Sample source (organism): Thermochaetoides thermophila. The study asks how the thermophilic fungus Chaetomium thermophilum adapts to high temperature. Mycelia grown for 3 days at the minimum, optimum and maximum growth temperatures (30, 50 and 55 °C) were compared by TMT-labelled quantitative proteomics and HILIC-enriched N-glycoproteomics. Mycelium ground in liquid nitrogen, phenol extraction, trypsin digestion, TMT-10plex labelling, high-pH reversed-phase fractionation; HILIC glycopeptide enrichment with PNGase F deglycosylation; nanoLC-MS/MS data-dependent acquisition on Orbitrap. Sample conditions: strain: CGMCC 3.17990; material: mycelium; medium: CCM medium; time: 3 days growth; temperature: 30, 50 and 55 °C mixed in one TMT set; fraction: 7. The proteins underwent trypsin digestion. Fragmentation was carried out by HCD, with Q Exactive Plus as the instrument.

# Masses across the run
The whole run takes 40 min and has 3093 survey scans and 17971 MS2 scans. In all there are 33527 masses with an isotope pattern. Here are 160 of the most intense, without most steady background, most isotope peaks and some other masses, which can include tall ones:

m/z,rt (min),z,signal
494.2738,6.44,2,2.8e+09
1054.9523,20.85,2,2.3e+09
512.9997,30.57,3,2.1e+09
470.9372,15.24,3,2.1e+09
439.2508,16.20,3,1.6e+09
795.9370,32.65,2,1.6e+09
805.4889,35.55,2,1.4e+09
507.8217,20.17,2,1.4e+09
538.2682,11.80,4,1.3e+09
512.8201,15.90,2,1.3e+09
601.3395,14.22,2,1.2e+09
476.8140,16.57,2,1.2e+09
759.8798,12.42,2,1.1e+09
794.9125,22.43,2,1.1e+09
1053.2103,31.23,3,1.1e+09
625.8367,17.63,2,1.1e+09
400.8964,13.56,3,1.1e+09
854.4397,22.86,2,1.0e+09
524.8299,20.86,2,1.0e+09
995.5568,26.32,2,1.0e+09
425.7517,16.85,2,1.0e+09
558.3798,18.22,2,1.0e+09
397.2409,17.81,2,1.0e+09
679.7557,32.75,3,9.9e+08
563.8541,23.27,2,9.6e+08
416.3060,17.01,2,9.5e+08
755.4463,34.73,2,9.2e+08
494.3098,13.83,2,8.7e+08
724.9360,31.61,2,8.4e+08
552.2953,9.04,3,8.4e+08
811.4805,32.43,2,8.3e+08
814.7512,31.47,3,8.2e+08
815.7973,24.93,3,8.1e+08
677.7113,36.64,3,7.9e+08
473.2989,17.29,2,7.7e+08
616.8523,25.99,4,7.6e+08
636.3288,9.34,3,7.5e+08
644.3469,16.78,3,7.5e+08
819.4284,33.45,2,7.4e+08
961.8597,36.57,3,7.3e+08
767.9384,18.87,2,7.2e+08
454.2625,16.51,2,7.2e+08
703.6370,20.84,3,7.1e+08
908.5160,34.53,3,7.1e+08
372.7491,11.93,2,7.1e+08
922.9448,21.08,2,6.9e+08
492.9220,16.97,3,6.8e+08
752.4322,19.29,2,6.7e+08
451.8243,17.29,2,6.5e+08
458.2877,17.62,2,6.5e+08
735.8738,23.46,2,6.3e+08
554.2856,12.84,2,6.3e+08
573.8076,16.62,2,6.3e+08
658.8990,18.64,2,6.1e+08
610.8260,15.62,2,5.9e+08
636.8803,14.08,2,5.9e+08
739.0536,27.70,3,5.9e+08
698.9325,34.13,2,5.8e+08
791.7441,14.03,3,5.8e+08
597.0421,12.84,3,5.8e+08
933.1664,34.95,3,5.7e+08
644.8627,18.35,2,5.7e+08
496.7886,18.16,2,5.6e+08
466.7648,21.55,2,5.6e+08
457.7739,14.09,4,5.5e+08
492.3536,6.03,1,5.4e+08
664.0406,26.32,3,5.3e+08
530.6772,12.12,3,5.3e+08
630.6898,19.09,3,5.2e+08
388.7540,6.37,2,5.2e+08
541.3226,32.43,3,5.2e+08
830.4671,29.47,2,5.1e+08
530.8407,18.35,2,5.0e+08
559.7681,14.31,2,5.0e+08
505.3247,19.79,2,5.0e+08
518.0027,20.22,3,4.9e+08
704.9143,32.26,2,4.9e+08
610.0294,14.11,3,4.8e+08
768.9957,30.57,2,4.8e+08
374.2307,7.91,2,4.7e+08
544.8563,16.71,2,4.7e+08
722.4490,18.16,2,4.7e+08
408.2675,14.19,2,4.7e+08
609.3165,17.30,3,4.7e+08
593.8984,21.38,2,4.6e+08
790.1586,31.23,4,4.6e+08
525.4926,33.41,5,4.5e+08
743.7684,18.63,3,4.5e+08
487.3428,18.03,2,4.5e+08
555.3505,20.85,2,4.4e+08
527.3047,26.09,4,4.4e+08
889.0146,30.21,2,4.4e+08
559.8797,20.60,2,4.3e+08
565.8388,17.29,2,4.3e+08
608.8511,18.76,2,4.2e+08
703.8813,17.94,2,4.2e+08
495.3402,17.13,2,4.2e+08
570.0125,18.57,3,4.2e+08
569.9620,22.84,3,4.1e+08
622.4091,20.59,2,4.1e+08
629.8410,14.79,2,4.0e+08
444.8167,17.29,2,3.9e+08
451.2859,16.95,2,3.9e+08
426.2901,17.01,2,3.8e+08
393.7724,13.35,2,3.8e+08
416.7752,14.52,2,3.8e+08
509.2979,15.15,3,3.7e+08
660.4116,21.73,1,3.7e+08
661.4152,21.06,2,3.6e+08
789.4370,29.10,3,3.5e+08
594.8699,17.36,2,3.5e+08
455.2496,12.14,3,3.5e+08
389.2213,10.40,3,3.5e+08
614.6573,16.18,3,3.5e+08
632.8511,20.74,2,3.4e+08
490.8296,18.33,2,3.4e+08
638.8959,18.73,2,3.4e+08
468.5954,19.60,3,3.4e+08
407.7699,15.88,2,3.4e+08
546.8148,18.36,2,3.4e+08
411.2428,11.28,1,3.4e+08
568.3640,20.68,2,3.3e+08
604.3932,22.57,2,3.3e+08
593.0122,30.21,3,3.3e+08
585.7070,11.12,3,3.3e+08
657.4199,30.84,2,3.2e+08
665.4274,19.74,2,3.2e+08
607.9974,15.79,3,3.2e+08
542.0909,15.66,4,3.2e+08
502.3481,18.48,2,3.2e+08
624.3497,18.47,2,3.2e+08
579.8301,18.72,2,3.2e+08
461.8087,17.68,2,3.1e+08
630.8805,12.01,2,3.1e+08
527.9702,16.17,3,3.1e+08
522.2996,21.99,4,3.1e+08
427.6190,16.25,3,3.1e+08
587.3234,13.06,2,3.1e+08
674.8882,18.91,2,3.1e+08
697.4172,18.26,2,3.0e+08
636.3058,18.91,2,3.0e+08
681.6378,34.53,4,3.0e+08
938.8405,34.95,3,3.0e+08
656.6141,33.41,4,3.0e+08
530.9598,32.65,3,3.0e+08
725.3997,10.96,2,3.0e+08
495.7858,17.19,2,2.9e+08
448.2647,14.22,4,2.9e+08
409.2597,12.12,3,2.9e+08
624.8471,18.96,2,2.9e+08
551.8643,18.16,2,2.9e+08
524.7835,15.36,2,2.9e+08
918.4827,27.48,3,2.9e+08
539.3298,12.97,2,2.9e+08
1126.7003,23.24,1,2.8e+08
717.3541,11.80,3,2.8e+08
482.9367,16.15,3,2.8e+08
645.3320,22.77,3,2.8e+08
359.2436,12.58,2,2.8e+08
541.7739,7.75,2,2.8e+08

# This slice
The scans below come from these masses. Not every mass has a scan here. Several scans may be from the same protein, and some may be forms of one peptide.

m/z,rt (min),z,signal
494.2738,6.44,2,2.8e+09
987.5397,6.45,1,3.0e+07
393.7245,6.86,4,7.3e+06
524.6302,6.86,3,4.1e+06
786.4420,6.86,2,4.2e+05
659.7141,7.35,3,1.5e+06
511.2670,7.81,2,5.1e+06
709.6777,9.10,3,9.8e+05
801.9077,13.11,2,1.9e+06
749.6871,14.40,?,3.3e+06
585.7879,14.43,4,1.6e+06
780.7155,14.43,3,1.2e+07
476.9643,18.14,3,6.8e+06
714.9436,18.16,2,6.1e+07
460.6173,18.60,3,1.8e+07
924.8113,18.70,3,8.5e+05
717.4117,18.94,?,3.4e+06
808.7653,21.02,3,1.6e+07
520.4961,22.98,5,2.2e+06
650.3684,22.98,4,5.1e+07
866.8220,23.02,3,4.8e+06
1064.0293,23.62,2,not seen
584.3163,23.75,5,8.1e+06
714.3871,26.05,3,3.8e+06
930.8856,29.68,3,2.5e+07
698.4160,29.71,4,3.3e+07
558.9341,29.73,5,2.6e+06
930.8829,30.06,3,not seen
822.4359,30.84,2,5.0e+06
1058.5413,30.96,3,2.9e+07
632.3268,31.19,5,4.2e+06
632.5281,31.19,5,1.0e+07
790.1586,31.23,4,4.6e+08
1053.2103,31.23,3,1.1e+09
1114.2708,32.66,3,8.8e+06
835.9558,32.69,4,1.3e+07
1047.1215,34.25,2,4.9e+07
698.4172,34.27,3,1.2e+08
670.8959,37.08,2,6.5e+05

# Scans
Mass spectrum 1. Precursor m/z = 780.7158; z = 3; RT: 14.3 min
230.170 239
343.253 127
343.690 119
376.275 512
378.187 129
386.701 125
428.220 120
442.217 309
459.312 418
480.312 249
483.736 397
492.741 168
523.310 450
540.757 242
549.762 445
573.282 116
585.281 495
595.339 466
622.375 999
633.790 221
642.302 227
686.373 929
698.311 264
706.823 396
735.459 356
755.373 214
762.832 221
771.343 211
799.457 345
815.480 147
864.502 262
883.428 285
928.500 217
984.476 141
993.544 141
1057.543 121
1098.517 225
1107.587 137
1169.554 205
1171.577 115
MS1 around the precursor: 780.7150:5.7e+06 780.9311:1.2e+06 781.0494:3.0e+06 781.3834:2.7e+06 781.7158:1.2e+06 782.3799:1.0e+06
First choice: [+229.1629]-IHDC[+57.0215]QTNANEEIYM[+15.9949]K[+229.1629]
Chance of being right: 99%
Also possible: nothing close
Labelled peaks: cleaved tag = 230.170; b1 = 343.253; y3++ = 343.690; y1 = 376.275; b4++ = 378.187; b5++ = 442.217; y2-CH4SO = 459.312; b2 = 480.312; b6-H2O++ = 483.736; b6++ = 492.741; y2 = 523.310; b7-H2O++ = 540.757; b7++ = 549.762; b8++ = 585.281; b3 = 595.339; y3-CH4SO = 622.375; b9-NH3++ = 633.790; b9++ = 642.302; y3 = 686.373; b10-NH3++ = 698.311; b10++ = 706.823; y4-CH4SO = 735.459; b4 = 755.373; b11-NH3++ = 762.832; b11++ = 771.343; y4 = 799.457; y5-CH4SO = 864.502; b5 = 883.428; y5 = 928.500; b6 = 984.476; y6-CH4SO = 993.544; y6 = 1057.543; b7 = 1098.517; y7-CH4SO = 1107.587; b8 = 1169.554; y7 = 1171.577

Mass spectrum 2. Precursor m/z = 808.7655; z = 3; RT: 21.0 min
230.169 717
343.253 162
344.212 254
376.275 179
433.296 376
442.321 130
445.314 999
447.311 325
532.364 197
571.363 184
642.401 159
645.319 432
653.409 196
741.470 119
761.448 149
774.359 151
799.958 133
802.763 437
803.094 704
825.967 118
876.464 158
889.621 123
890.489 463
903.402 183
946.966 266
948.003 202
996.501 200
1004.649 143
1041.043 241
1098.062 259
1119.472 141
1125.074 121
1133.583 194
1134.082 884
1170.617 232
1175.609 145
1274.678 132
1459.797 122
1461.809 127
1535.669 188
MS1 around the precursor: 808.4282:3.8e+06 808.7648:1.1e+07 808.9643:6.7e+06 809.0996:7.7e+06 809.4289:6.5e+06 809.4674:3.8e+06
First choice: [+229.1629]-NWDEESESTIDK[+229.1629]VGK[+229.1629]
Chance of being right: 99%
Also possible: nothing close
Labelled peaks: cleaved tag = 230.169; b1 = 344.212; y1 = 376.275; y2 = 433.296; y4++ = 445.314; y3 = 532.364; b3 = 645.319; y8++ = 653.409; y10++ = 761.448; b4 = 774.359; prec-H2O+++ = 802.763; prec-NH3+++ = 803.094; y11++ = 825.967; y4 = 889.621; y12++ = 890.489; b5 = 903.402; b12++ = 946.966; y13++ = 948.003; b13++ = 996.501; y5 = 1004.649; y14++ = 1041.043; b7 = 1119.472; b11 = 1535.669

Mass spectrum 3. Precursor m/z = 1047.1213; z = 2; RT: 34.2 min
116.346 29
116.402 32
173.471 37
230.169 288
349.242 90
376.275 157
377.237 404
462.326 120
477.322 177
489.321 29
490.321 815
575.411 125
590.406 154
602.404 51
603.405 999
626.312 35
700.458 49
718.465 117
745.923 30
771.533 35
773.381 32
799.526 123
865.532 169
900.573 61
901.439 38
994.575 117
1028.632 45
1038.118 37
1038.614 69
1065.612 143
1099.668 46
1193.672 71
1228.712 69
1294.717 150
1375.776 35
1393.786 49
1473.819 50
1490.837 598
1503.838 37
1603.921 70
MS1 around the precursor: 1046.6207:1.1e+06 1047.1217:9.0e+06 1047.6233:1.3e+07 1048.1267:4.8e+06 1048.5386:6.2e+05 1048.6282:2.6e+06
First choice: [+229.1629]-FLLPVTQAEFQLTK[+229.1629]
Chance of being right: 99%
Also possible: nothing close
Labelled peaks: cleaved tag = 230.169; a1 = 349.242; y1 = 376.275; b1 = 377.237; a2 = 462.326; y2 = 477.322; b2 = 490.321; a3 = 575.411; y3 = 590.406; b3 = 603.405; PVTQAE internal = 626.312; b4 = 700.458; y4 = 718.465; y11++ = 745.923; a5 = 771.533; b5 = 799.526; y5 = 865.532; b6 = 900.573; y6 = 994.575; b7 = 1028.632; prec-H2O++ = 1038.118; prec-NH3++ = 1038.614; y7 = 1065.612; b8 = 1099.668; y8 = 1193.672; b9 = 1228.712; y9 = 1294.717; b10 = 1375.776; y10 = 1393.786; y11-NH3 = 1473.819; y11 = 1490.837; b11 = 1503.838; y12 = 1603.921

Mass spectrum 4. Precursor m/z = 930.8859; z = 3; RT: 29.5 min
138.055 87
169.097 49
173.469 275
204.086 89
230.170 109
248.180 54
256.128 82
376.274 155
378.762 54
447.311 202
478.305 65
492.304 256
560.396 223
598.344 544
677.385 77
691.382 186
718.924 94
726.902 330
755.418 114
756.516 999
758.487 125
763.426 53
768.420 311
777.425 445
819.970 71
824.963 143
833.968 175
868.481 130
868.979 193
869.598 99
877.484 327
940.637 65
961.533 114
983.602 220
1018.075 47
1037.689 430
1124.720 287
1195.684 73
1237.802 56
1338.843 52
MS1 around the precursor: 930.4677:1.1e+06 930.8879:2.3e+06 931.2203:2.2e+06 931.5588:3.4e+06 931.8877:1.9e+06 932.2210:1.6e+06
First choice: [+229.1629]-GK[+229.1629]NPQPDWATISPALPVLAK[+229.1629]
Chance of being right: 99%
Also possible: nothing close
Labelled peaks: PA internal = 169.097; cleaved tag = 230.170; SPA internal = 256.128; y1 = 376.274; y5++ = 378.762; y2 = 447.311; b5++ = 492.304; y3 = 560.396; b7++ = 598.344; b8++ = 691.382; b9++ = 726.902; y5 = 756.516; b3 = 758.487; b10-H2O++ = 768.420; b10++ = 777.425; b11-H2O++ = 824.963; b11++ = 833.968; b12-H2O++ = 868.481; b12-H2O++ isotope = 868.979; y6 = 869.598; b12++ = 877.484; y7 = 940.637; b14++ = 961.533; b5 = 983.602; b15++ = 1018.075; y8 = 1037.689; y9 = 1124.720; b7 = 1195.684; y10 = 1237.802; y11 = 1338.843

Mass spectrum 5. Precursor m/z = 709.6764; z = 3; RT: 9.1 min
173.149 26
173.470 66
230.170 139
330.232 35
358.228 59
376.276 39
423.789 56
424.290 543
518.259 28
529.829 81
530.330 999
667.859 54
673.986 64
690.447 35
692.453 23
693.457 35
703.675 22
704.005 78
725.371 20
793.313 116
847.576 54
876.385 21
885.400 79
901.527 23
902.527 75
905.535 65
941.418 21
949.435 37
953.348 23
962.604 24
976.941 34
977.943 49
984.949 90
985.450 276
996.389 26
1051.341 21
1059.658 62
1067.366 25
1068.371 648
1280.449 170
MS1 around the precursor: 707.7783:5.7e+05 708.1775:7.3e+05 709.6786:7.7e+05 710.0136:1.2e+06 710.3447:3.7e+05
First choice: [+229.1629]-QC[+57.0215]C[+57.0215]DC[+57.0215]DPDGGK[+229.1629]K[+229.1629]
Chance of being right: 99%
Also possible: nothing close
Labelled peaks: cleaved tag = 230.170; a1 = 330.232; b1 = 358.228; y1 = 376.276; y4++ = 424.290; b2 = 518.259; y6++ = 530.330; y8++ = 667.859; prec-H2O+++ = 703.675; prec-NH3+++ = 704.005; y9++ = 725.371; b4 = 793.313; y4 = 847.576; b11++ = 876.385; y11++ = 885.400; b5 = 953.348; y5 = 962.604; b6-NH3 = 1051.341; y6 = 1059.658; b6 = 1068.371; b8 = 1280.449

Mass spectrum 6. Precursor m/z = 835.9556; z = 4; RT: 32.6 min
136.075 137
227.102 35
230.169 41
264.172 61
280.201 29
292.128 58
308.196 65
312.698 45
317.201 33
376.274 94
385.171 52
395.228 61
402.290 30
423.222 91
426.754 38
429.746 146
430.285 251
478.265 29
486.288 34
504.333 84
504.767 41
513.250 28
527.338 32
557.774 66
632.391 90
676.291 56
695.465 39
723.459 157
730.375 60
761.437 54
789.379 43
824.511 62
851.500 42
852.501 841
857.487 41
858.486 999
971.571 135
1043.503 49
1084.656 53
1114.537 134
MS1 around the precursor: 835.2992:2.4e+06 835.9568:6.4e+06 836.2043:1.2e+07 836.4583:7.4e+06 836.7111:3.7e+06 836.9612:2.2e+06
First choice: [+229.1629]-SLPPVEPPISTSFPSEAYQLLPEQQK[+229.1629]
Chance of being right: 90%
Also possible: nothing close
Labelled peaks: Imm-Y = 136.075; EP internal = 227.102; cleaved tag = 230.169; YQ internal = 292.128; LPP internal = 308.196; b1 = 317.201; y1 = 376.274; PSEA internal = 385.171; PPIS internal = 395.228; a2 = 402.290; PPVE internal = 423.222; y5++ = 429.746; b2 = 430.285; y6++ = 486.288; y2 = 504.333; b3 = 527.338; y3 = 632.391; PSEAYQ internal = 676.291; a5 = 695.465; b5 = 723.459; y4 = 761.437; a6 = 824.511; b6 = 852.501; y5 = 858.486; y6 = 971.571; y7 = 1084.656

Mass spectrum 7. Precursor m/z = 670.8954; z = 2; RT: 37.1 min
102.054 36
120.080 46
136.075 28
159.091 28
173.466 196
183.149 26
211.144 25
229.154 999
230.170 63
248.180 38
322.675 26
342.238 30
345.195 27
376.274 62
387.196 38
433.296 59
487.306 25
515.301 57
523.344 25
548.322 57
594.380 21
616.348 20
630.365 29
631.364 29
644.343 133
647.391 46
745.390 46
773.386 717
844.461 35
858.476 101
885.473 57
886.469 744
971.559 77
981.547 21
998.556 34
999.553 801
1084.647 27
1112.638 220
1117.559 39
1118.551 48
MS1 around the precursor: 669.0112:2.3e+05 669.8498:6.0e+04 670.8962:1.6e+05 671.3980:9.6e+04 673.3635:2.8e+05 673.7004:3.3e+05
First choice: not identified

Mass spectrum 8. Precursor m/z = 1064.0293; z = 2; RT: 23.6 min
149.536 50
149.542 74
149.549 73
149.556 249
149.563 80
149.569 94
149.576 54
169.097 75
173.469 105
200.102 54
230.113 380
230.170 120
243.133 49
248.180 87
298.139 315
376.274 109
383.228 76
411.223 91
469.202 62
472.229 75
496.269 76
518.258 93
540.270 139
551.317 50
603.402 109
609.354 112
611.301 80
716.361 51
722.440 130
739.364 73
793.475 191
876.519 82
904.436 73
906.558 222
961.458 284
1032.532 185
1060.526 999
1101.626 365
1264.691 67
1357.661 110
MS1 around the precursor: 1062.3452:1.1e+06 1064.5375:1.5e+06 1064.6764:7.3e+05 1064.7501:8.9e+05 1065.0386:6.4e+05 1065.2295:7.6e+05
First choice: [+229.1629]-GAC[+57.0215]PTTSGVPAEIEAQVPN
Chance of being right: 85%
Also possible: nothing close
Labelled peaks: y2 = 230.113; cleaved tag = 230.170; PAE internal = 298.139; PAEI internal = 411.223; b3 = 518.258; PAEIEA internal = 611.301; b5 = 716.361; b7 = 904.436; b8 = 961.458; a9 = 1032.532; b9 = 1060.526; b12 = 1357.661

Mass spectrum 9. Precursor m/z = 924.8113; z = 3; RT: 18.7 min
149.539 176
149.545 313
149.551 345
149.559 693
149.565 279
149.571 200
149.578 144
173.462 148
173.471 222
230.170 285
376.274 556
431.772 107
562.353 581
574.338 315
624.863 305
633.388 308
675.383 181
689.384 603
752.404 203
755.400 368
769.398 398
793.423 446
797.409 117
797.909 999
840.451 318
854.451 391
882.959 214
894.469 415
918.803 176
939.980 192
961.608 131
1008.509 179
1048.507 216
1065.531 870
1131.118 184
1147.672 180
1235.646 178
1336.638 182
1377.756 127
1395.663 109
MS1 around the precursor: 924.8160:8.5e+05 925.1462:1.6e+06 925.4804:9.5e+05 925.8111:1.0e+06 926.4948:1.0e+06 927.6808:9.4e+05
First choice: [+229.1629]-K[+229.1629]STSVGETEC[+57.0215]GIGNTC[+57.0215]AWK[+229.1629]
Chance of being right: 99%
Also possible: nothing close
Labelled peaks: cleaved tag = 230.170; y1 = 376.274; b4++ = 431.772; y2 = 562.353; b7++ = 574.338; b8++ = 624.863; y3 = 633.388; b9++ = 689.384; b10++ = 769.398; y4 = 793.423; b11++ = 797.909; b12++ = 854.451; b13++ = 882.959; y5 = 894.469; prec-H2O+++ = 918.803; b14++ = 939.980; b5 = 961.608; y6 = 1008.509; y7-NH3 = 1048.507; y7 = 1065.531; b7 = 1147.672; y9 = 1235.646; b9 = 1377.756; y10 = 1395.663

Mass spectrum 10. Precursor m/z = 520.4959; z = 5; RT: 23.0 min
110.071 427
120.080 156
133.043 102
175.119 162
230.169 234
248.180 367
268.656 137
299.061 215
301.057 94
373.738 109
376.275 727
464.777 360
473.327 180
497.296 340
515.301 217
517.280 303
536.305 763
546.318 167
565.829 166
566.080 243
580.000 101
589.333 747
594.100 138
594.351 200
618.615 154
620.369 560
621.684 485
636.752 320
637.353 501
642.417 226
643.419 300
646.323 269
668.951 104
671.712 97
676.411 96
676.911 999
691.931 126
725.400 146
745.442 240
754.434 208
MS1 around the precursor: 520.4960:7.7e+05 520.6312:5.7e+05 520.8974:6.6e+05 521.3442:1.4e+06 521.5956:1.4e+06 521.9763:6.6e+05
First choice: [+229.1629]-EK[+229.1629]PDTPLLHFEPVTC[+57.0215]K[+229.1629]
Chance of being right: 99%
Also possible: nothing close
Labelled peaks: Imm-H = 110.071; Imm-F = 120.080; Imm-C(cam) = 133.043; cleaved tag = 230.169; y2++ = 268.656; y1 = 376.275; b4++ = 464.777; b9+++ = 497.296; b5++ = 515.301; y2 = 536.305; b10+++ = 546.318; b11+++ = 589.333; b7++ = 620.369; b12+++ = 621.684; y3 = 637.353; b8++ = 676.911; b9++ = 745.442

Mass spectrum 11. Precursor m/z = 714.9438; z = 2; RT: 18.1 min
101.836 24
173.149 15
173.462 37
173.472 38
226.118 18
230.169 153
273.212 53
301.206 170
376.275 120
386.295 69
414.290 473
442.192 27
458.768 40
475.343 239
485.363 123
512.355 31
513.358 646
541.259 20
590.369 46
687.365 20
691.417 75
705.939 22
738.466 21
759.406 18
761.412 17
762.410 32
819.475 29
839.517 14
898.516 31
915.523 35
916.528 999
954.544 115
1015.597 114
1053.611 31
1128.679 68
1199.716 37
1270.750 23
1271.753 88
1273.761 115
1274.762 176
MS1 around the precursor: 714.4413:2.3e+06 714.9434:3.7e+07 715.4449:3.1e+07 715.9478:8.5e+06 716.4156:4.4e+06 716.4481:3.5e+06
First choice: [+229.1629]-ALVPQTDVK[+229.1629]
Chance of being right: 99%
Also possible: nothing close
Labelled peaks: PQ internal = 226.118; cleaved tag = 230.169; a1 = 273.212; b1 = 301.206; y1 = 376.275; a2 = 386.295; b2 = 414.290; PQTD internal = 442.192; y6++ = 458.768; y2 = 475.343; a3 = 485.363; b3 = 513.358; PQTDV internal = 541.259; y3 = 590.369; y4 = 691.417; prec-H2O++ = 705.939; b5 = 738.466; y5 = 819.475; b6 = 839.517; y6-H2O = 898.516; y6 = 916.528; b7 = 954.544; y7 = 1015.597; b8 = 1053.611; y8 = 1128.679

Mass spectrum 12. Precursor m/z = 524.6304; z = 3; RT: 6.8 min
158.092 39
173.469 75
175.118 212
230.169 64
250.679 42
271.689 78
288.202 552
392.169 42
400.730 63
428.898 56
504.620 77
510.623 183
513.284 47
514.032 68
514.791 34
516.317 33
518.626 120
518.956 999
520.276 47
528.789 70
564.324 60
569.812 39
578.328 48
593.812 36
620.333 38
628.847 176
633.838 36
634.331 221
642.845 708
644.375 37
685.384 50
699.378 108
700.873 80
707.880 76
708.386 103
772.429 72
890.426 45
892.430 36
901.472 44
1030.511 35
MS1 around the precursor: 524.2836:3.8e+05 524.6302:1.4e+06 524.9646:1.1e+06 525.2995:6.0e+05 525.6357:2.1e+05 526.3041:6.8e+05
First choice: [+229.1629]-RREEQQVEIR
Chance of being right: 99%
Also possible: nothing close
Labelled peaks: y1-NH3 = 158.092; y1 = 175.118; cleaved tag = 230.169; b2++ = 271.689; y2 = 288.202; b4++ = 400.730; y4 = 516.317; prec-H2O+++ = 518.626; prec-NH3+++ = 518.956; b6-NH3++ = 520.276; b6++ = 528.789; b7-NH3++ = 569.812; b7++ = 578.328; y9++ = 593.812; b8-H2O++ = 633.838; b8-NH3++ = 634.331; b8++ = 642.845; y5 = 644.375; y6 = 772.429; y7 = 901.472; y8 = 1030.511

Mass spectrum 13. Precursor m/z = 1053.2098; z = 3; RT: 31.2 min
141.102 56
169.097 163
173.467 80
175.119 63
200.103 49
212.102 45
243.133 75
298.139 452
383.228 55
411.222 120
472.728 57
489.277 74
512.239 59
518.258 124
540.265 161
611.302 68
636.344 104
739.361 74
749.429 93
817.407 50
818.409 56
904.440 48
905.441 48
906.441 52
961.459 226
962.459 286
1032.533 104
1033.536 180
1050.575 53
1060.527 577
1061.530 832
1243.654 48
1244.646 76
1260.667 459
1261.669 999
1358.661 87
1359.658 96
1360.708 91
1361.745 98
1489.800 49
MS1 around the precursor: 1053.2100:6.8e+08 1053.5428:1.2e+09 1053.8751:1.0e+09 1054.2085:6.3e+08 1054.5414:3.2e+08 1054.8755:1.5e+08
Against scan 8, the neutral mass is about 1030.56 Da heavier. The peaks in common include scan 8's b3, b7, b8 and b9. Moved by the same mass: scan 8's y2 to 1260.667 (y11 here).
First choice: [+229.1629]-GAC[+57.0215]PTTSGVPAEIEAQVPNSNVIFSNIR
Chance of being right: 90%
Also possible: nothing close
Labelled peaks: y1 = 175.119; PAE internal = 298.139; PAEI internal = 411.222; y4 = 489.277; b3 = 518.258; PAEIE internal = 540.265; PAEIEA internal = 611.302; y5 = 636.344; y6 = 749.429; b6 = 817.407; b7 = 904.440; b7 isotope = 905.441; b7 2nd isotope = 906.441; b8 = 961.459; a9 = 1032.533; b9 = 1060.527; y11 = 1260.667

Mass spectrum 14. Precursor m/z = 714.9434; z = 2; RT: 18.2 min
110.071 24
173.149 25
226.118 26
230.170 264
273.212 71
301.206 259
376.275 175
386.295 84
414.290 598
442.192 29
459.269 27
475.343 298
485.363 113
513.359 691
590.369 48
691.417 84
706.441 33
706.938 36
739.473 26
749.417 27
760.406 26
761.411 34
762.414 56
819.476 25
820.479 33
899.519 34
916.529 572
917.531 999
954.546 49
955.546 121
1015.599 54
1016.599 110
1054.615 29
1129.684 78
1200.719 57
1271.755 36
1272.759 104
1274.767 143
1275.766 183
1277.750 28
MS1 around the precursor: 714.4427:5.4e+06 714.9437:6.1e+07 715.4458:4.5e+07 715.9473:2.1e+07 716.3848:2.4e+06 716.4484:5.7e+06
Same precursor as scan 11 and at about the same time. Recurring here: that scan's b7, y1, y2, y3, y4, y5, y6 and y7.
First choice: [+229.1629]-ALVPQTDVK[+229.1629]
Chance of being right: 99%
Also possible: nothing close
Labelled peaks: PQ internal = 226.118; cleaved tag = 230.170; a1 = 273.212; b1 = 301.206; y1 = 376.275; a2 = 386.295; b2 = 414.290; PQTD internal = 442.192; y2 = 475.343; a3 = 485.363; b3 = 513.359; y3 = 590.369; y4 = 691.417; y5 = 819.476; y6 = 916.529; b7 = 954.546; y7 = 1015.599

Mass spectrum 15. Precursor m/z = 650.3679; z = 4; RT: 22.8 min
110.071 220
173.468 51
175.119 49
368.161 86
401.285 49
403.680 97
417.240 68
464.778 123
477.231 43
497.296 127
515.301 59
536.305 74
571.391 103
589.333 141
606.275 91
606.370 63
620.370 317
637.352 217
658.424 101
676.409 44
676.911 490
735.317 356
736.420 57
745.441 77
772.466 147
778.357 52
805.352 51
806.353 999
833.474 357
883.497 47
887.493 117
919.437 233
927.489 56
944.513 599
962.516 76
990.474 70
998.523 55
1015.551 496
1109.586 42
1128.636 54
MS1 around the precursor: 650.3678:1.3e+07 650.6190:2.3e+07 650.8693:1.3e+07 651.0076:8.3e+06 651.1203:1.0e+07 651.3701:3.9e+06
Same neutral mass as scan 10, at another charge and at about the same time. The peaks in common include scan 10's b5++, b7++, b8++, b9++, b9+++, b11+++, y2 and y3.
First choice: [+229.1629]-EK[+229.1629]PDTPLLHFEPVTC[+57.0215]K[+229.1629]
Chance of being right: 99%
Also possible: nothing close
Labelled peaks: Imm-H = 110.071; y5++ = 417.240; b4++ = 464.778; b9+++ = 497.296; b5++ = 515.301; y2 = 536.305; b11+++ = 589.333; b7++ = 620.370; y3 = 637.352; b8++ = 676.911; y4 = 736.420; b9++ = 745.441; y5 = 833.474; b11++ = 883.497; y6-H2O = 944.513; y6 = 962.516; y7 = 1109.586

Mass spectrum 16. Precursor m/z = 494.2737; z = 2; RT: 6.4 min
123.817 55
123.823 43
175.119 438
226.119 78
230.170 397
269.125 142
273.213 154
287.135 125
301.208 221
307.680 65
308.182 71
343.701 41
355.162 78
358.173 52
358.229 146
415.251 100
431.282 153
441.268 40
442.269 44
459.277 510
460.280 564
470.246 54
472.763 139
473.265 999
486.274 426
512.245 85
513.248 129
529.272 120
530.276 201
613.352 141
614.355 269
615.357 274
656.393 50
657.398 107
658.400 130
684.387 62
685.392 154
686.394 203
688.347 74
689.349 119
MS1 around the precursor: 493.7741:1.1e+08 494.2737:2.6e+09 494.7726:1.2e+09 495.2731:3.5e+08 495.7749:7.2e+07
First choice: [+229.1629]-AGTPGAER
Chance of being right: 99%
Also possible: nothing close
Labelled peaks: y1 = 175.119; PGA internal = 226.119; cleaved tag = 230.170; a1 = 273.213; y2-NH3 = 287.135; b1 = 301.208; PGAE internal = 355.162; y3-NH3 = 358.173; b2 = 358.229; a3 = 431.282; b3-H2O = 441.268; b3 = 459.277; y5-NH3 = 512.245; y5 = 529.272; b5 = 613.352; a6 = 656.393; b6 = 684.387

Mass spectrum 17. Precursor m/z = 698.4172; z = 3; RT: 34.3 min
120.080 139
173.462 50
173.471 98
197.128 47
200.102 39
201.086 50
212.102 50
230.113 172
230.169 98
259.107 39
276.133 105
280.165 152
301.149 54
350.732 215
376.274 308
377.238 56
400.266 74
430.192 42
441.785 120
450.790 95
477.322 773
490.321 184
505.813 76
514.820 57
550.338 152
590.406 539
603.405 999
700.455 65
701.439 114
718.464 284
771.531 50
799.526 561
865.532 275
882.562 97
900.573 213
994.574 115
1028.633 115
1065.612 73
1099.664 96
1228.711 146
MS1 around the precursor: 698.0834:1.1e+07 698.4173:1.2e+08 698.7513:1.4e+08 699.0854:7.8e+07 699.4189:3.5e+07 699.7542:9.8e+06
Same neutral mass as scan 3, in a different charge state and at about the same time. Shared peaks include scan 3's b9, y1, y2, y3, y4, y5, y6 and y7.
First choice: [+229.1629]-FLLPVTQAEFQLTK[+229.1629]
Chance of being right: 99%
Also possible: nothing close
Labelled peaks: Imm-F = 120.080; PV internal = 197.128; QA internal = 200.102; AE internal = 201.086; TQ-H2O internal = 212.102; TQ internal = 230.113; cleaved tag = 230.169; FQ internal = 276.133; TQA internal = 301.149; y4-H2O++ = 350.732; y1 = 376.274; b1 = 377.238; TQAE internal = 430.192; y2 = 477.322; b2 = 490.321; y3 = 590.406; b3 = 603.405; b4 = 700.455; y4-NH3 = 701.439; y4 = 718.464; a5 = 771.531; b5 = 799.526; y5 = 865.532; b6-H2O = 882.562; b6 = 900.573; y6 = 994.574; b7 = 1028.633; y7 = 1065.612; b8 = 1099.664; b9 = 1228.711

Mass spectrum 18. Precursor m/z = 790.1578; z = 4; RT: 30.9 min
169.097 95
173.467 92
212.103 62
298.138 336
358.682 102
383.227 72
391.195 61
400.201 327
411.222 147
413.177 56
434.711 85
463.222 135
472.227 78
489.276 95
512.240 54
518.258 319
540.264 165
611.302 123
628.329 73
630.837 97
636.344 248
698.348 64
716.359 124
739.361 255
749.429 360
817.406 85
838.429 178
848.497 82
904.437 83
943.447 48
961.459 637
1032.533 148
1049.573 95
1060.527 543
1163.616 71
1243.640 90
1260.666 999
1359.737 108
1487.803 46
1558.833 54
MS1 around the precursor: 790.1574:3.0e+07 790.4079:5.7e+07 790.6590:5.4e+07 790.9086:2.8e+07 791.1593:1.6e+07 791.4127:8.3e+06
Same neutral mass as scan 13, in a different charge state and at about the same time. The peaks in common include scan 13's b6, b7, b8, b9, y4, y5, y6 and y11.
First choice: [+229.1629]-GAC[+57.0215]PTTSGVPAEIEAQVPNSNVIFSNIR
Chance of being right: 99%
Also possible: nothing close
Labelled peaks: PA internal = 169.097; PN internal = 212.103; PAE internal = 298.138; PAEI internal = 411.222; PNSN internal = 413.177; y4 = 489.276; b3 = 518.258; PAEIE internal = 540.264; PAEIEA internal = 611.302; y11++ = 630.837; y5 = 636.344; b5-H2O = 698.348; b5 = 716.359; y6 = 749.429; b6 = 817.406; y7 = 848.497; b7 = 904.437; b8-H2O = 943.447; b8 = 961.459; a9 = 1032.533; y9 = 1049.573; b9 = 1060.527; y10 = 1163.616; y11-NH3 = 1243.640; y11 = 1260.666; y12 = 1359.737; y13 = 1487.803; y14 = 1558.833

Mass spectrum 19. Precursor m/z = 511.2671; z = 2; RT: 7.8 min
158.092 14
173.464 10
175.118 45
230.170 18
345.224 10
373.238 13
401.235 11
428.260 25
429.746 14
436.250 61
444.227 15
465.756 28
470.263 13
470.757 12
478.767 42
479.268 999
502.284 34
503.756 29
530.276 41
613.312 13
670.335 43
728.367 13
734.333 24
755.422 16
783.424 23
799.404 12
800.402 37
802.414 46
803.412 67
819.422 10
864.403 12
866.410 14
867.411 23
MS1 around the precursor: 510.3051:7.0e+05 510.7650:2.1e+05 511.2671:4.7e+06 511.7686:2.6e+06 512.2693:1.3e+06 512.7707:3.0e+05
First choice: [+229.1629]-GNEM[+15.9949]GLR
Chance of being right: 90%
Also possible: nothing close
Labelled peaks: y1-NH3 = 158.092; y1 = 175.118; cleaved tag = 230.170; y3 = 345.224; a2 = 373.238; b2 = 401.235; y4-CH4SO = 428.260; prec-CH4SO++ = 479.268; a3 = 502.284; b3 = 530.276; b4-CH4SO = 613.312; b5-CH4SO = 670.335; b5 = 734.333; b6-CH4SO = 783.424

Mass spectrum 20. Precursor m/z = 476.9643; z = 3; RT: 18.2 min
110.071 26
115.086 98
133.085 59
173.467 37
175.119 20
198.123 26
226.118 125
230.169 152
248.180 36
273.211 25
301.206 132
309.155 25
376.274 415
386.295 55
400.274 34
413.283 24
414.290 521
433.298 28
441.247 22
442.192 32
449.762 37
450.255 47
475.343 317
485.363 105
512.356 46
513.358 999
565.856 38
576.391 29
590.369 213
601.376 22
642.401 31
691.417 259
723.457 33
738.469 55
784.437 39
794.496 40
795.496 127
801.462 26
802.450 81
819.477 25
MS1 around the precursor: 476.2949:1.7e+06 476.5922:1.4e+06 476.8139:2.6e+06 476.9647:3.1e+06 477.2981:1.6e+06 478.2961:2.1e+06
Same neutral mass as scan 14, in a different charge state and at about the same time. The peaks in common include that scan's b1, b2, b3, y1, y2, y3, y4 and y5.
First choice: [+229.1629]-ALVPQTDVK[+229.1629]
Chance of being right: 99%
Also possible: nothing close
Labelled peaks: PQ-CO internal = 198.123; PQ internal = 226.118; cleaved tag = 230.169; a1 = 273.211; b1 = 301.206; y1 = 376.274; a2 = 386.295; b2 = 414.290; PQTD internal = 442.192; y6-H2O++ = 449.762; y6-NH3++ = 450.255; y2 = 475.343; a3 = 485.363; b3 = 513.358; y3 = 590.369; y4 = 691.417; b5 = 738.469; y5-H2O = 801.462; y5-NH3 = 802.450; y5 = 819.477

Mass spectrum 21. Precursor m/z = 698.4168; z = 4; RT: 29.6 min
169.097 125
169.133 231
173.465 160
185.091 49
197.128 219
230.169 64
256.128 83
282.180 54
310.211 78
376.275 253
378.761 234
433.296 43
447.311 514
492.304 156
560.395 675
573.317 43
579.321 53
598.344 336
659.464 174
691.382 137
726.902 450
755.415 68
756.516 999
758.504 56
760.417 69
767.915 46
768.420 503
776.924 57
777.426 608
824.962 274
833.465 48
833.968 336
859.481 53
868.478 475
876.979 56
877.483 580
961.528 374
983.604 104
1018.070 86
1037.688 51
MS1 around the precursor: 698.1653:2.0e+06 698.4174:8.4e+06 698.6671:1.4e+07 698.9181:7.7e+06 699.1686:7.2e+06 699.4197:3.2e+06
Same neutral mass as scan 4, at another charge and at about the same time. The peaks in common include that scan's b14++, b15++, y1, y2, y3, y5, y5++ and y8.
First choice: [+229.1629]-GK[+229.1629]NPQPDWATISPALPVLAK[+229.1629]
Chance of being right: 99%
Also possible: nothing close
Labelled peaks: PA internal = 169.097; PV-CO internal = 169.133; SP internal = 185.091; PV internal = 197.128; cleaved tag = 230.169; SPA internal = 256.128; PAL internal = 282.180; LPV internal = 310.211; y1 = 376.275; y5++ = 378.761; y2 = 447.311; b5++ = 492.304; y3 = 560.395; b7++ = 598.344; y4 = 659.464; b8++ = 691.382; b9++ = 726.902; y5 = 756.516; b10-H2O++ = 768.420; b10++ = 777.426; b11-H2O++ = 824.962; b11++ = 833.968; b12-H2O++ = 868.478; b12++ = 877.483; b14++ = 961.528; b5 = 983.604; b15++ = 1018.070; y8 = 1037.688

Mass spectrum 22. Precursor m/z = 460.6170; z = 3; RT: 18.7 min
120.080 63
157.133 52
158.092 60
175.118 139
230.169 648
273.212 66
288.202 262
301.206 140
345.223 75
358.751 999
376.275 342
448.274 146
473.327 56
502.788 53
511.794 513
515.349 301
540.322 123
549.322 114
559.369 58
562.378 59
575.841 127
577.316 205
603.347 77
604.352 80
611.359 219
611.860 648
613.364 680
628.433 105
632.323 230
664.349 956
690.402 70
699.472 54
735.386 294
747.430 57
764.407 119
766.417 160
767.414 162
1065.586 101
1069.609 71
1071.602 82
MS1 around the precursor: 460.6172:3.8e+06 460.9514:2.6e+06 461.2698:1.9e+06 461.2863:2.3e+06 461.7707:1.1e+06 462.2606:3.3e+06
First choice: [+229.1629]-AFTDALRK[+229.1629]
Chance of being right: 99%
Also possible: nothing close
Labelled peaks: Imm-F = 120.080; cleaved tag = 230.169; a1 = 273.212; b1 = 301.206; y4++ = 358.751; y1 = 376.275; b2 = 448.274; b7++ = 502.788; y2-NH3 = 515.349; y7++ = 540.322; b3 = 549.322; y3-NH3 = 628.433; b4 = 664.349; y4-NH3 = 699.472; b5 = 735.386

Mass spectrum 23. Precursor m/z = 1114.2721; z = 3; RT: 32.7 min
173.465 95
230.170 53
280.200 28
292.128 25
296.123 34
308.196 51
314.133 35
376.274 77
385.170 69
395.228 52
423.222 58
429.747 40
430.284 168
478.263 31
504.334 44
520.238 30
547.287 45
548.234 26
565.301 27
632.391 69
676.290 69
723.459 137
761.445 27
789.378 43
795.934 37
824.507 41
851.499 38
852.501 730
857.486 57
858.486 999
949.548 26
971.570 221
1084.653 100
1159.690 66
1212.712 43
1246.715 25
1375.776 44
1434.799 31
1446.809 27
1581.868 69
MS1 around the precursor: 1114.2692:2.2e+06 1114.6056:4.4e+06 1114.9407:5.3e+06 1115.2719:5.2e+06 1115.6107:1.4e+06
Same neutral mass as scan 6, at another charge and at about the same time. Shared peaks include scan 6's b6, y1, y2, y3, y5, y5++, y6 and y7.
First choice: [+229.1629]-SLPPVEPPISTSFPSEAYQLLPEQQK[+229.1629]
Chance of being right: 99%
Also possible: nothing close
Labelled peaks: cleaved tag = 230.170; YQ internal = 292.128; PSE-H2O internal = 296.123; LPP internal = 308.196; PSE internal = 314.133; y1 = 376.274; PSEA internal = 385.170; PPIS internal = 395.228; PPVE internal = 423.222; y5++ = 429.747; b2 = 430.284; y2 = 504.334; PSEAY internal = 548.234; y3 = 632.391; PSEAYQ internal = 676.290; b5 = 723.459; a6 = 824.507; b6 = 852.501; y5 = 858.486; b7 = 949.548; y6 = 971.570; y7 = 1084.653; b9 = 1159.690; y8 = 1212.712; b10 = 1246.715; y9 = 1375.776; b12 = 1434.799; y10 = 1446.809; b13 = 1581.868

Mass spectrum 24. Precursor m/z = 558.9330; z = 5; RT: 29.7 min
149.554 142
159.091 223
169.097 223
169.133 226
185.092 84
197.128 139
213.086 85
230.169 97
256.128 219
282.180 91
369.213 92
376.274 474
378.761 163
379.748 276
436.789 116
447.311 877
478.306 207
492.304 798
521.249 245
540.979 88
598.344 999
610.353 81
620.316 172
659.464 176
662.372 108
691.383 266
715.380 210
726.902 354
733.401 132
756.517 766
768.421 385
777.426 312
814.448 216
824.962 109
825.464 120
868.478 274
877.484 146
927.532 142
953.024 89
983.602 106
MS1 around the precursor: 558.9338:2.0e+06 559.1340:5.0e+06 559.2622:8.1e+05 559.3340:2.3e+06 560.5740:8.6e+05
The same neutral mass as scan 4, in a different charge state and at about the same time. Shared peaks include scan 4's b8++, b9++, b10++, b12++, y1, y2, y5 and y5++.
First choice: [+229.1629]-GK[+229.1629]NPQPDWATISPALPVLAK[+229.1629]
Chance of being right: 99%
Also possible: nothing close
Labelled peaks: Imm-W = 159.091; PA internal = 169.097; PV-CO internal = 169.133; SP internal = 185.092; PV internal = 197.128; PD internal = 213.086; cleaved tag = 230.169; SPA internal = 256.128; PAL internal = 282.180; ISPA internal = 369.213; y1 = 376.274; y5++ = 378.761; b3++ = 379.748; y2 = 447.311; b5++ = 492.304; b7++ = 598.344; y4 = 659.464; b8++ = 691.383; b9++ = 726.902; y5 = 756.517; b10-H2O++ = 768.421; b10++ = 777.426; b11-H2O++ = 824.962; b11-H2O++ isotope = 825.464; b12-H2O++ = 868.478; b12++ = 877.484; b5 = 983.602

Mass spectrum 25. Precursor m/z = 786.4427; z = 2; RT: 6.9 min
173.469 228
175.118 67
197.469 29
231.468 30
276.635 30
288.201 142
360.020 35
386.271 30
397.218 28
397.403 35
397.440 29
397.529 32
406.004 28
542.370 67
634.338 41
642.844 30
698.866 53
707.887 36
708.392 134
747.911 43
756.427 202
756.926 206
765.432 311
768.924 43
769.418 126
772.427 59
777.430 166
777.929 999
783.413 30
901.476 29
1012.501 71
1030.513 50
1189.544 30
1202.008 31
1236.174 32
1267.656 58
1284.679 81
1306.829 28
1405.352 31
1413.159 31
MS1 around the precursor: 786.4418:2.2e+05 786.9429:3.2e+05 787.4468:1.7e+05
Same neutral mass as scan 12, in a different charge state and at about the same time. Shared peaks include scan 12's b8++, y1, y2, y6, y7 and y8.
First choice: [+229.1629]-RREEQQVEIR
Chance of being right: 99%
Also possible: nothing close
Labelled peaks: y1 = 175.118; y2 = 288.201; b1 = 386.271; b2 = 542.370; b8++ = 642.844; y6 = 772.427; prec-H2O++ = 777.430; prec-NH3++ = 777.929; y7 = 901.476; y8-H2O = 1012.501; y8 = 1030.513; b8-NH3 = 1267.656; b8 = 1284.679

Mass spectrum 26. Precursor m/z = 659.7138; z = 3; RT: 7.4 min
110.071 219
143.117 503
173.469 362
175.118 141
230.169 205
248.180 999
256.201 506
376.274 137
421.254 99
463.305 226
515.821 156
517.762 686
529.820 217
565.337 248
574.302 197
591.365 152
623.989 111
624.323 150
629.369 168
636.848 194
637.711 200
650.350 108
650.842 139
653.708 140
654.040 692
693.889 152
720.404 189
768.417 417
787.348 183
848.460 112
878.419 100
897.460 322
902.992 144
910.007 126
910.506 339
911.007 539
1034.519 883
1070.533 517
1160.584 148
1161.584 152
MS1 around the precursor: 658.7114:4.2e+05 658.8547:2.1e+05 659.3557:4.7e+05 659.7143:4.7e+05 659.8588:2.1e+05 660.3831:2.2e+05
First choice: [+229.1629]-K[+229.1629]TGQGQAQEQSK[+229.1629]
Chance of being right: 99%
Also possible: nothing close
Labelled peaks: cleaved tag = 230.169; y1 = 376.274; y2 = 463.305; b6++ = 529.820; b7++ = 565.337; y3 = 591.365; b8++ = 629.369; prec-H2O+++ = 653.708; prec-NH3+++ = 654.040; b9++ = 693.889; y4 = 720.404; y5 = 848.460

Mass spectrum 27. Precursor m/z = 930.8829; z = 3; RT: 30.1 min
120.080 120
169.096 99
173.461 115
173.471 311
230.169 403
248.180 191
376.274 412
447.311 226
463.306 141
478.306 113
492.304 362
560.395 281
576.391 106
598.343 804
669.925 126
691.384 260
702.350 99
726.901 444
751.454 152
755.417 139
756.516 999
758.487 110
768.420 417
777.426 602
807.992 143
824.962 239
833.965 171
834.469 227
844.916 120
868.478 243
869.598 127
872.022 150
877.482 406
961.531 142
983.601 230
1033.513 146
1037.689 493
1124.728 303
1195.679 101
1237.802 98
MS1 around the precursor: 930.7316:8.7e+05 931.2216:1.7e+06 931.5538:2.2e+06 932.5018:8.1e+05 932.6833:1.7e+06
The same neutral mass as scan 24, at another charge and at about the same time. Shared peaks include that scan's b7++, b8++, b9++, b10++, b12++, y1, y2 and y5.
First choice: [+229.1629]-GK[+229.1629]NPQPDWATISPALPVLAK[+229.1629]
Chance of being right: 99%
Also possible: nothing close
Labelled peaks: PA internal = 169.096; cleaved tag = 230.169; y1 = 376.274; y2 = 447.311; b5++ = 492.304; y3 = 560.395; b7++ = 598.343; y11++ = 669.925; b8++ = 691.384; b9++ = 726.901; y5 = 756.516; b3 = 758.487; b10-H2O++ = 768.420; b10++ = 777.426; b11-H2O++ = 824.962; b11++ = 833.965; b11++ isotope = 834.469; b12-H2O++ = 868.478; y6 = 869.598; b12++ = 877.482; b14++ = 961.531; b5 = 983.601; y8 = 1037.689; y9 = 1124.728; b7 = 1195.679; y10 = 1237.802

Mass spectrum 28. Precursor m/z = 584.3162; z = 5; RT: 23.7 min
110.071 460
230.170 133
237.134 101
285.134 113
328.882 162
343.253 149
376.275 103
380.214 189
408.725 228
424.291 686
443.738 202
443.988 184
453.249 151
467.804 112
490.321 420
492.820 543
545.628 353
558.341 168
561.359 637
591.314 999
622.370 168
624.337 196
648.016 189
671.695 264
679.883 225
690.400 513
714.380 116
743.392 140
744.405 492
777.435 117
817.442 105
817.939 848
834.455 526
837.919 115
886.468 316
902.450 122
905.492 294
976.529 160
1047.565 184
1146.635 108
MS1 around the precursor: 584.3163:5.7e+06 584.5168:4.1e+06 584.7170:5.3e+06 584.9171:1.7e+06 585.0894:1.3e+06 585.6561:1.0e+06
First choice: [+229.1629]-LFAESGAAAVHFEDQMHGGK[+229.1629]K[+229.1629]
Chance of being right: 99%
Also possible: nothing close
Labelled peaks: Imm-H = 110.071; cleaved tag = 230.170; VH internal = 237.134; HF internal = 285.134; y5+++ = 328.882; b1 = 343.253; y1 = 376.275; y4++ = 424.291; b2 = 490.321; y5++ = 492.820; y10+++ = 545.628; y6++ = 558.341; b3 = 561.359; y11+++ = 591.314; y7++ = 622.370; y12+++ = 624.337; y13+++ = 648.016; y14+++ = 671.695; y8++ = 679.883; b4 = 690.400; y16+++ = 714.380; y17+++ = 743.392; y9++ = 744.405; b5 = 777.435; y10++ = 817.939; b6 = 834.455; b14++ = 837.919; y11++ = 886.468; b7 = 905.492; b8 = 976.529; b9 = 1047.565; b10 = 1146.635

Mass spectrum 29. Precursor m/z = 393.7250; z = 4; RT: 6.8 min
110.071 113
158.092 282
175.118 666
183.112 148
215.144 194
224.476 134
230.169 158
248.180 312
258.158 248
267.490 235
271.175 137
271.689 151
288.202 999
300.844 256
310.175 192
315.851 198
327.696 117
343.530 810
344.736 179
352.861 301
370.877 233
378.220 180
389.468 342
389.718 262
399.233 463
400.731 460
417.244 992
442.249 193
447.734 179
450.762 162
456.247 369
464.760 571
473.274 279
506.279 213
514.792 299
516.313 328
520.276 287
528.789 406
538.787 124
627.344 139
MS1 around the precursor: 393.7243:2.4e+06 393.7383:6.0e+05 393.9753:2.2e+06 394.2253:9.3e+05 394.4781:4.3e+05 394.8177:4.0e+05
Same neutral mass as scan 12, at another charge and at about the same time. Recurring here: that scan's b2++, b4++, b6++, y1, y2 and y4.
First choice: [+229.1629]-RREEQQVEIR
Chance of being right: 99%
Also possible: nothing close
Labelled peaks: y1-NH3 = 158.092; y1 = 175.118; b3+++ = 224.476; cleaved tag = 230.169; b4+++ = 267.490; y2-NH3 = 271.175; b2++ = 271.689; y2 = 288.202; b5+++ = 310.175; b3-NH3++ = 327.696; b6+++ = 352.861; prec-NH3++++ = 389.468; prec-NH3++++ isotope = 389.718; y3-H2O = 399.233; b4++ = 400.731; y3 = 417.244; b5-NH3++ = 456.247; b5++ = 464.760; y4 = 516.313; b6-NH3++ = 520.276; b6++ = 528.789; y5-NH3 = 627.344

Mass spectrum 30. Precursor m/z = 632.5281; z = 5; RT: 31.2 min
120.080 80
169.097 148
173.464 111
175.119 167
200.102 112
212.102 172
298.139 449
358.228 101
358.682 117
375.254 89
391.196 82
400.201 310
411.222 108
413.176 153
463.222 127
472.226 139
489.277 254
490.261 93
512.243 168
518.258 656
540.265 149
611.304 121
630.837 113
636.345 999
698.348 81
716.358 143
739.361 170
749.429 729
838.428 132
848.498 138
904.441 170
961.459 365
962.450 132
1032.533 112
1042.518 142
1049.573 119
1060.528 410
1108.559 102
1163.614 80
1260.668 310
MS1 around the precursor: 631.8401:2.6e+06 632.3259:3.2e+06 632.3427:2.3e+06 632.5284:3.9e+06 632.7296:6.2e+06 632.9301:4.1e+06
First choice: [+229.1629]-GAC[+57.0215]PTTSGVPAEIEAQVPNSNVIFSNIR at M+1
Chance of being right: 98%
Also possible: nothing close
Labelled peaks: Imm-F = 120.080; PA internal = 169.097; y1 = 175.119; AQ internal = 200.102; PN internal = 212.102; PAE internal = 298.139; b2 = 358.228; PAEI internal = 411.222; PNSN internal = 413.176; y4 = 489.277; a3 = 490.261; PNSNV internal = 512.243; b3 = 518.258; PAEIE internal = 540.265; PAEIEA internal = 611.304; y11++ = 630.837; y5 = 636.345; b5-H2O = 698.348; b5 = 716.358; y6 = 749.429; y7 = 848.498; b7 = 904.441; b8 = 961.459; a9 = 1032.533; b9-H2O = 1042.518; y9 = 1049.573; b9 = 1060.528; y10 = 1163.614; y11 = 1260.668

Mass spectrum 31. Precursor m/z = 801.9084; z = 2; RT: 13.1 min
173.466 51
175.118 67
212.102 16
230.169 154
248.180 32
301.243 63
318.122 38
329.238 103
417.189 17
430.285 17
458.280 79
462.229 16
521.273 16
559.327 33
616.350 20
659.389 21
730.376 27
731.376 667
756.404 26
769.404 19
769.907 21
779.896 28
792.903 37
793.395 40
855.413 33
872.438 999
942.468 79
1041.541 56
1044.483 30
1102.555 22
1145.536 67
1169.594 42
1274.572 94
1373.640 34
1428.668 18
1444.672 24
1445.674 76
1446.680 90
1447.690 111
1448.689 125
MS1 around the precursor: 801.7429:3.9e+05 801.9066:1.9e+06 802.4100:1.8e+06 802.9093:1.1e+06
First choice: [+229.1629]-VETGDPNVQVC[+57.0215]R
Chance of being right: 99%
Also possible: nothing close
Labelled peaks: y1 = 175.118; PN internal = 212.102; cleaved tag = 230.169; a1 = 301.243; y2-NH3 = 318.122; b1 = 329.238; y3-NH3 = 417.189; a2 = 430.285; b2 = 458.280; b3 = 559.327; b4 = 616.350; b5 = 731.376; prec-H2O++ = 792.903; prec-NH3++ = 793.395; y7-NH3 = 855.413; y7 = 872.438; b7 = 942.468; b8 = 1041.541; y9 = 1044.483; y10 = 1145.536; b9 = 1169.594; y11 = 1274.572

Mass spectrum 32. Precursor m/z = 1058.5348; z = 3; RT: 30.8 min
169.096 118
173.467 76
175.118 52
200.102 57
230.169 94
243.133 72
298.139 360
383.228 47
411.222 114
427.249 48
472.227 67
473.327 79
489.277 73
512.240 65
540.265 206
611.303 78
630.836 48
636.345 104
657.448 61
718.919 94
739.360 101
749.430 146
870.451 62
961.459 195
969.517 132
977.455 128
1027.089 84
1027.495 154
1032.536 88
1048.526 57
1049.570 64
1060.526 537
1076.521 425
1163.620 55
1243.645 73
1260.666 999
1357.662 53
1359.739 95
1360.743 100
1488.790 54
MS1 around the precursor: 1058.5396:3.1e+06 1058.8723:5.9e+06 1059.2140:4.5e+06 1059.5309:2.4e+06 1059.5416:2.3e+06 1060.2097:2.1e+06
First choice: no peptide assigned

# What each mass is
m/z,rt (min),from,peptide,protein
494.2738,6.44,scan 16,[+229.1629]-AGTPGAER,Glucanase (G0S477)
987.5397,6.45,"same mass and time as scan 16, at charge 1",[+229.1629]-AGTPGAER,Glucanase (G0S477)
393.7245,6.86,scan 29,[+229.1629]-RREEQQVEIR,Importin subunit alpha (G0SDT2)
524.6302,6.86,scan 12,[+229.1629]-RREEQQVEIR,Importin subunit alpha (G0SDT2)
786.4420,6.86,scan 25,[+229.1629]-RREEQQVEIR,Importin subunit alpha (G0SDT2)
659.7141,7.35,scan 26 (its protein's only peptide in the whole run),[+229.1629]-K[+229.1629]TGQGQAQEQSK[+229.1629],ABC1 atypical kinase-like domain-containing protein (G0SGV4) (rests on one peptide)
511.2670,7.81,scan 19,[+229.1629]-GNEM[+15.9949]GLR,Fumarylacetoacetase (G0S971)
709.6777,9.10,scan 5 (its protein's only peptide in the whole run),[+229.1629]-QC[+57.0215]C[+57.0215]DC[+57.0215]DPDGGK[+229.1629]K[+229.1629],Uncharacterized protein (G0S857) (rests on one peptide)
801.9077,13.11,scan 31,[+229.1629]-VETGDPNVQVC[+57.0215]R,Isocitrate lyase (G0S0P9)
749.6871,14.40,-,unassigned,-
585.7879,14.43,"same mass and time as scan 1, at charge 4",[+229.1629]-IHDC[+57.0215]QTNANEEIYM[+15.9949]K[+229.1629],Importin subunit alpha (G0SDT2)
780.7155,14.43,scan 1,[+229.1629]-IHDC[+57.0215]QTNANEEIYM[+15.9949]K[+229.1629],Importin subunit alpha (G0SDT2)
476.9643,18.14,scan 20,[+229.1629]-ALVPQTDVK[+229.1629],Fumarylacetoacetase (G0S971)
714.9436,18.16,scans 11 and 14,[+229.1629]-ALVPQTDVK[+229.1629],Fumarylacetoacetase (G0S971)
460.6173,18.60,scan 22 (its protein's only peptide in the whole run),[+229.1629]-AFTDALRK[+229.1629],Major facilitator superfamily (MFS) profile domain-containing protein (G0S5W4) (rests on one peptide)
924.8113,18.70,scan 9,[+229.1629]-K[+229.1629]STSVGETEC[+57.0215]GIGNTC[+57.0215]AWK[+229.1629],Protein transport protein SEC23 (G0SGH7)
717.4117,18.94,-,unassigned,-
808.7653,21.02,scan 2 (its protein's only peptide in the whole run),[+229.1629]-NWDEESESTIDK[+229.1629]VGK[+229.1629],Oxidoreductase-like protein (G0SBG8) (rests on one peptide)
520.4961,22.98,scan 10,[+229.1629]-EK[+229.1629]PDTPLLHFEPVTC[+57.0215]K[+229.1629],Protein transport protein SEC23 (G0SGH7)
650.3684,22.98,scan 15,[+229.1629]-EK[+229.1629]PDTPLLHFEPVTC[+57.0215]K[+229.1629],Protein transport protein SEC23 (G0SGH7)
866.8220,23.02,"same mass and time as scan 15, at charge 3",[+229.1629]-EK[+229.1629]PDTPLLHFEPVTC[+57.0215]K[+229.1629],Protein transport protein SEC23 (G0SGH7)
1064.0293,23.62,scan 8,[+229.1629]-GAC[+57.0215]PTTSGVPAEIEAQVPN,Glucanase (G0S477)
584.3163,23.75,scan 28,[+229.1629]-LFAESGAAAVHFEDQMHGGK[+229.1629]K[+229.1629],Isocitrate lyase (G0S0P9)
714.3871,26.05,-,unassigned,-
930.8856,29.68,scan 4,[+229.1629]-GK[+229.1629]NPQPDWATISPALPVLAK[+229.1629],Importin subunit alpha (G0SDT2)
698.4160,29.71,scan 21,[+229.1629]-GK[+229.1629]NPQPDWATISPALPVLAK[+229.1629],Importin subunit alpha (G0SDT2)
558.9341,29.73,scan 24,[+229.1629]-GK[+229.1629]NPQPDWATISPALPVLAK[+229.1629],Importin subunit alpha (G0SDT2)
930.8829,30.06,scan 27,[+229.1629]-GK[+229.1629]NPQPDWATISPALPVLAK[+229.1629],Importin subunit alpha (G0SDT2)
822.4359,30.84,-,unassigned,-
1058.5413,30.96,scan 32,unassigned,-
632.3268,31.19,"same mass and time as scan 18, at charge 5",[+229.1629]-GAC[+57.0215]PTTSGVPAEIEAQVPNSNVIFSNIR,Glucanase (G0S477)
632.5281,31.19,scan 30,[+229.1629]-GAC[+57.0215]PTTSGVPAEIEAQVPNSNVIFSNIR at M+1,Glucanase (G0S477)
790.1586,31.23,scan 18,[+229.1629]-GAC[+57.0215]PTTSGVPAEIEAQVPNSNVIFSNIR,Glucanase (G0S477)
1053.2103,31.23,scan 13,[+229.1629]-GAC[+57.0215]PTTSGVPAEIEAQVPNSNVIFSNIR,Glucanase (G0S477)
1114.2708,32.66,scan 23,[+229.1629]-SLPPVEPPISTSFPSEAYQLLPEQQK[+229.1629],Isocitrate lyase (G0S0P9)
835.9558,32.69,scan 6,[+229.1629]-SLPPVEPPISTSFPSEAYQLLPEQQK[+229.1629],Isocitrate lyase (G0S0P9)
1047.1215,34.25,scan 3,[+229.1629]-FLLPVTQAEFQLTK[+229.1629],Protein transport protein SEC23 (G0SGH7)
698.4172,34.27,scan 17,[+229.1629]-FLLPVTQAEFQLTK[+229.1629],Protein transport protein SEC23 (G0SGH7)
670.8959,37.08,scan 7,unassigned,-

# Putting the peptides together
- Scans 1, 4, 12, 21, 24, 25, 27 and 29: 3 peptides of Importin subunit alpha (CTHT_0052900, G0SDT2, Chaetomium thermophilum). These scans cover residues 28-37, 239-258 and 481-495 of its 545 residues.
- Scans 3, 9, 10, 15 and 17: 3 peptides of Protein transport protein SEC23 (CTHT_0066370, G0SGH7, Chaetomium thermophilum). These scans cover residues 49-64, 232-245 and 432-450 of its 773 residues.
- Scans 6, 23, 28 and 31: 3 peptides of Isocitrate lyase (CTHT_0010800, G0S0P9, Chaetomium thermophilum). These scans cover residues 3-28, 211-231 and 422-433 of its 566 residues.
- Scans 8, 13, 16, 18 and 30: 3 peptides of Glucanase (CTHT_0031000, G0S477, Chaetomium thermophilum). These scans cover residues 409-444 of its 530 residues.
- Scans 11, 14, 19 and 20: 2 peptides of Fumarylacetoacetase (CTHT_0044780, G0S971, Chaetomium thermophilum). These scans cover residues 121-129 and 224-230 of its 440 residues.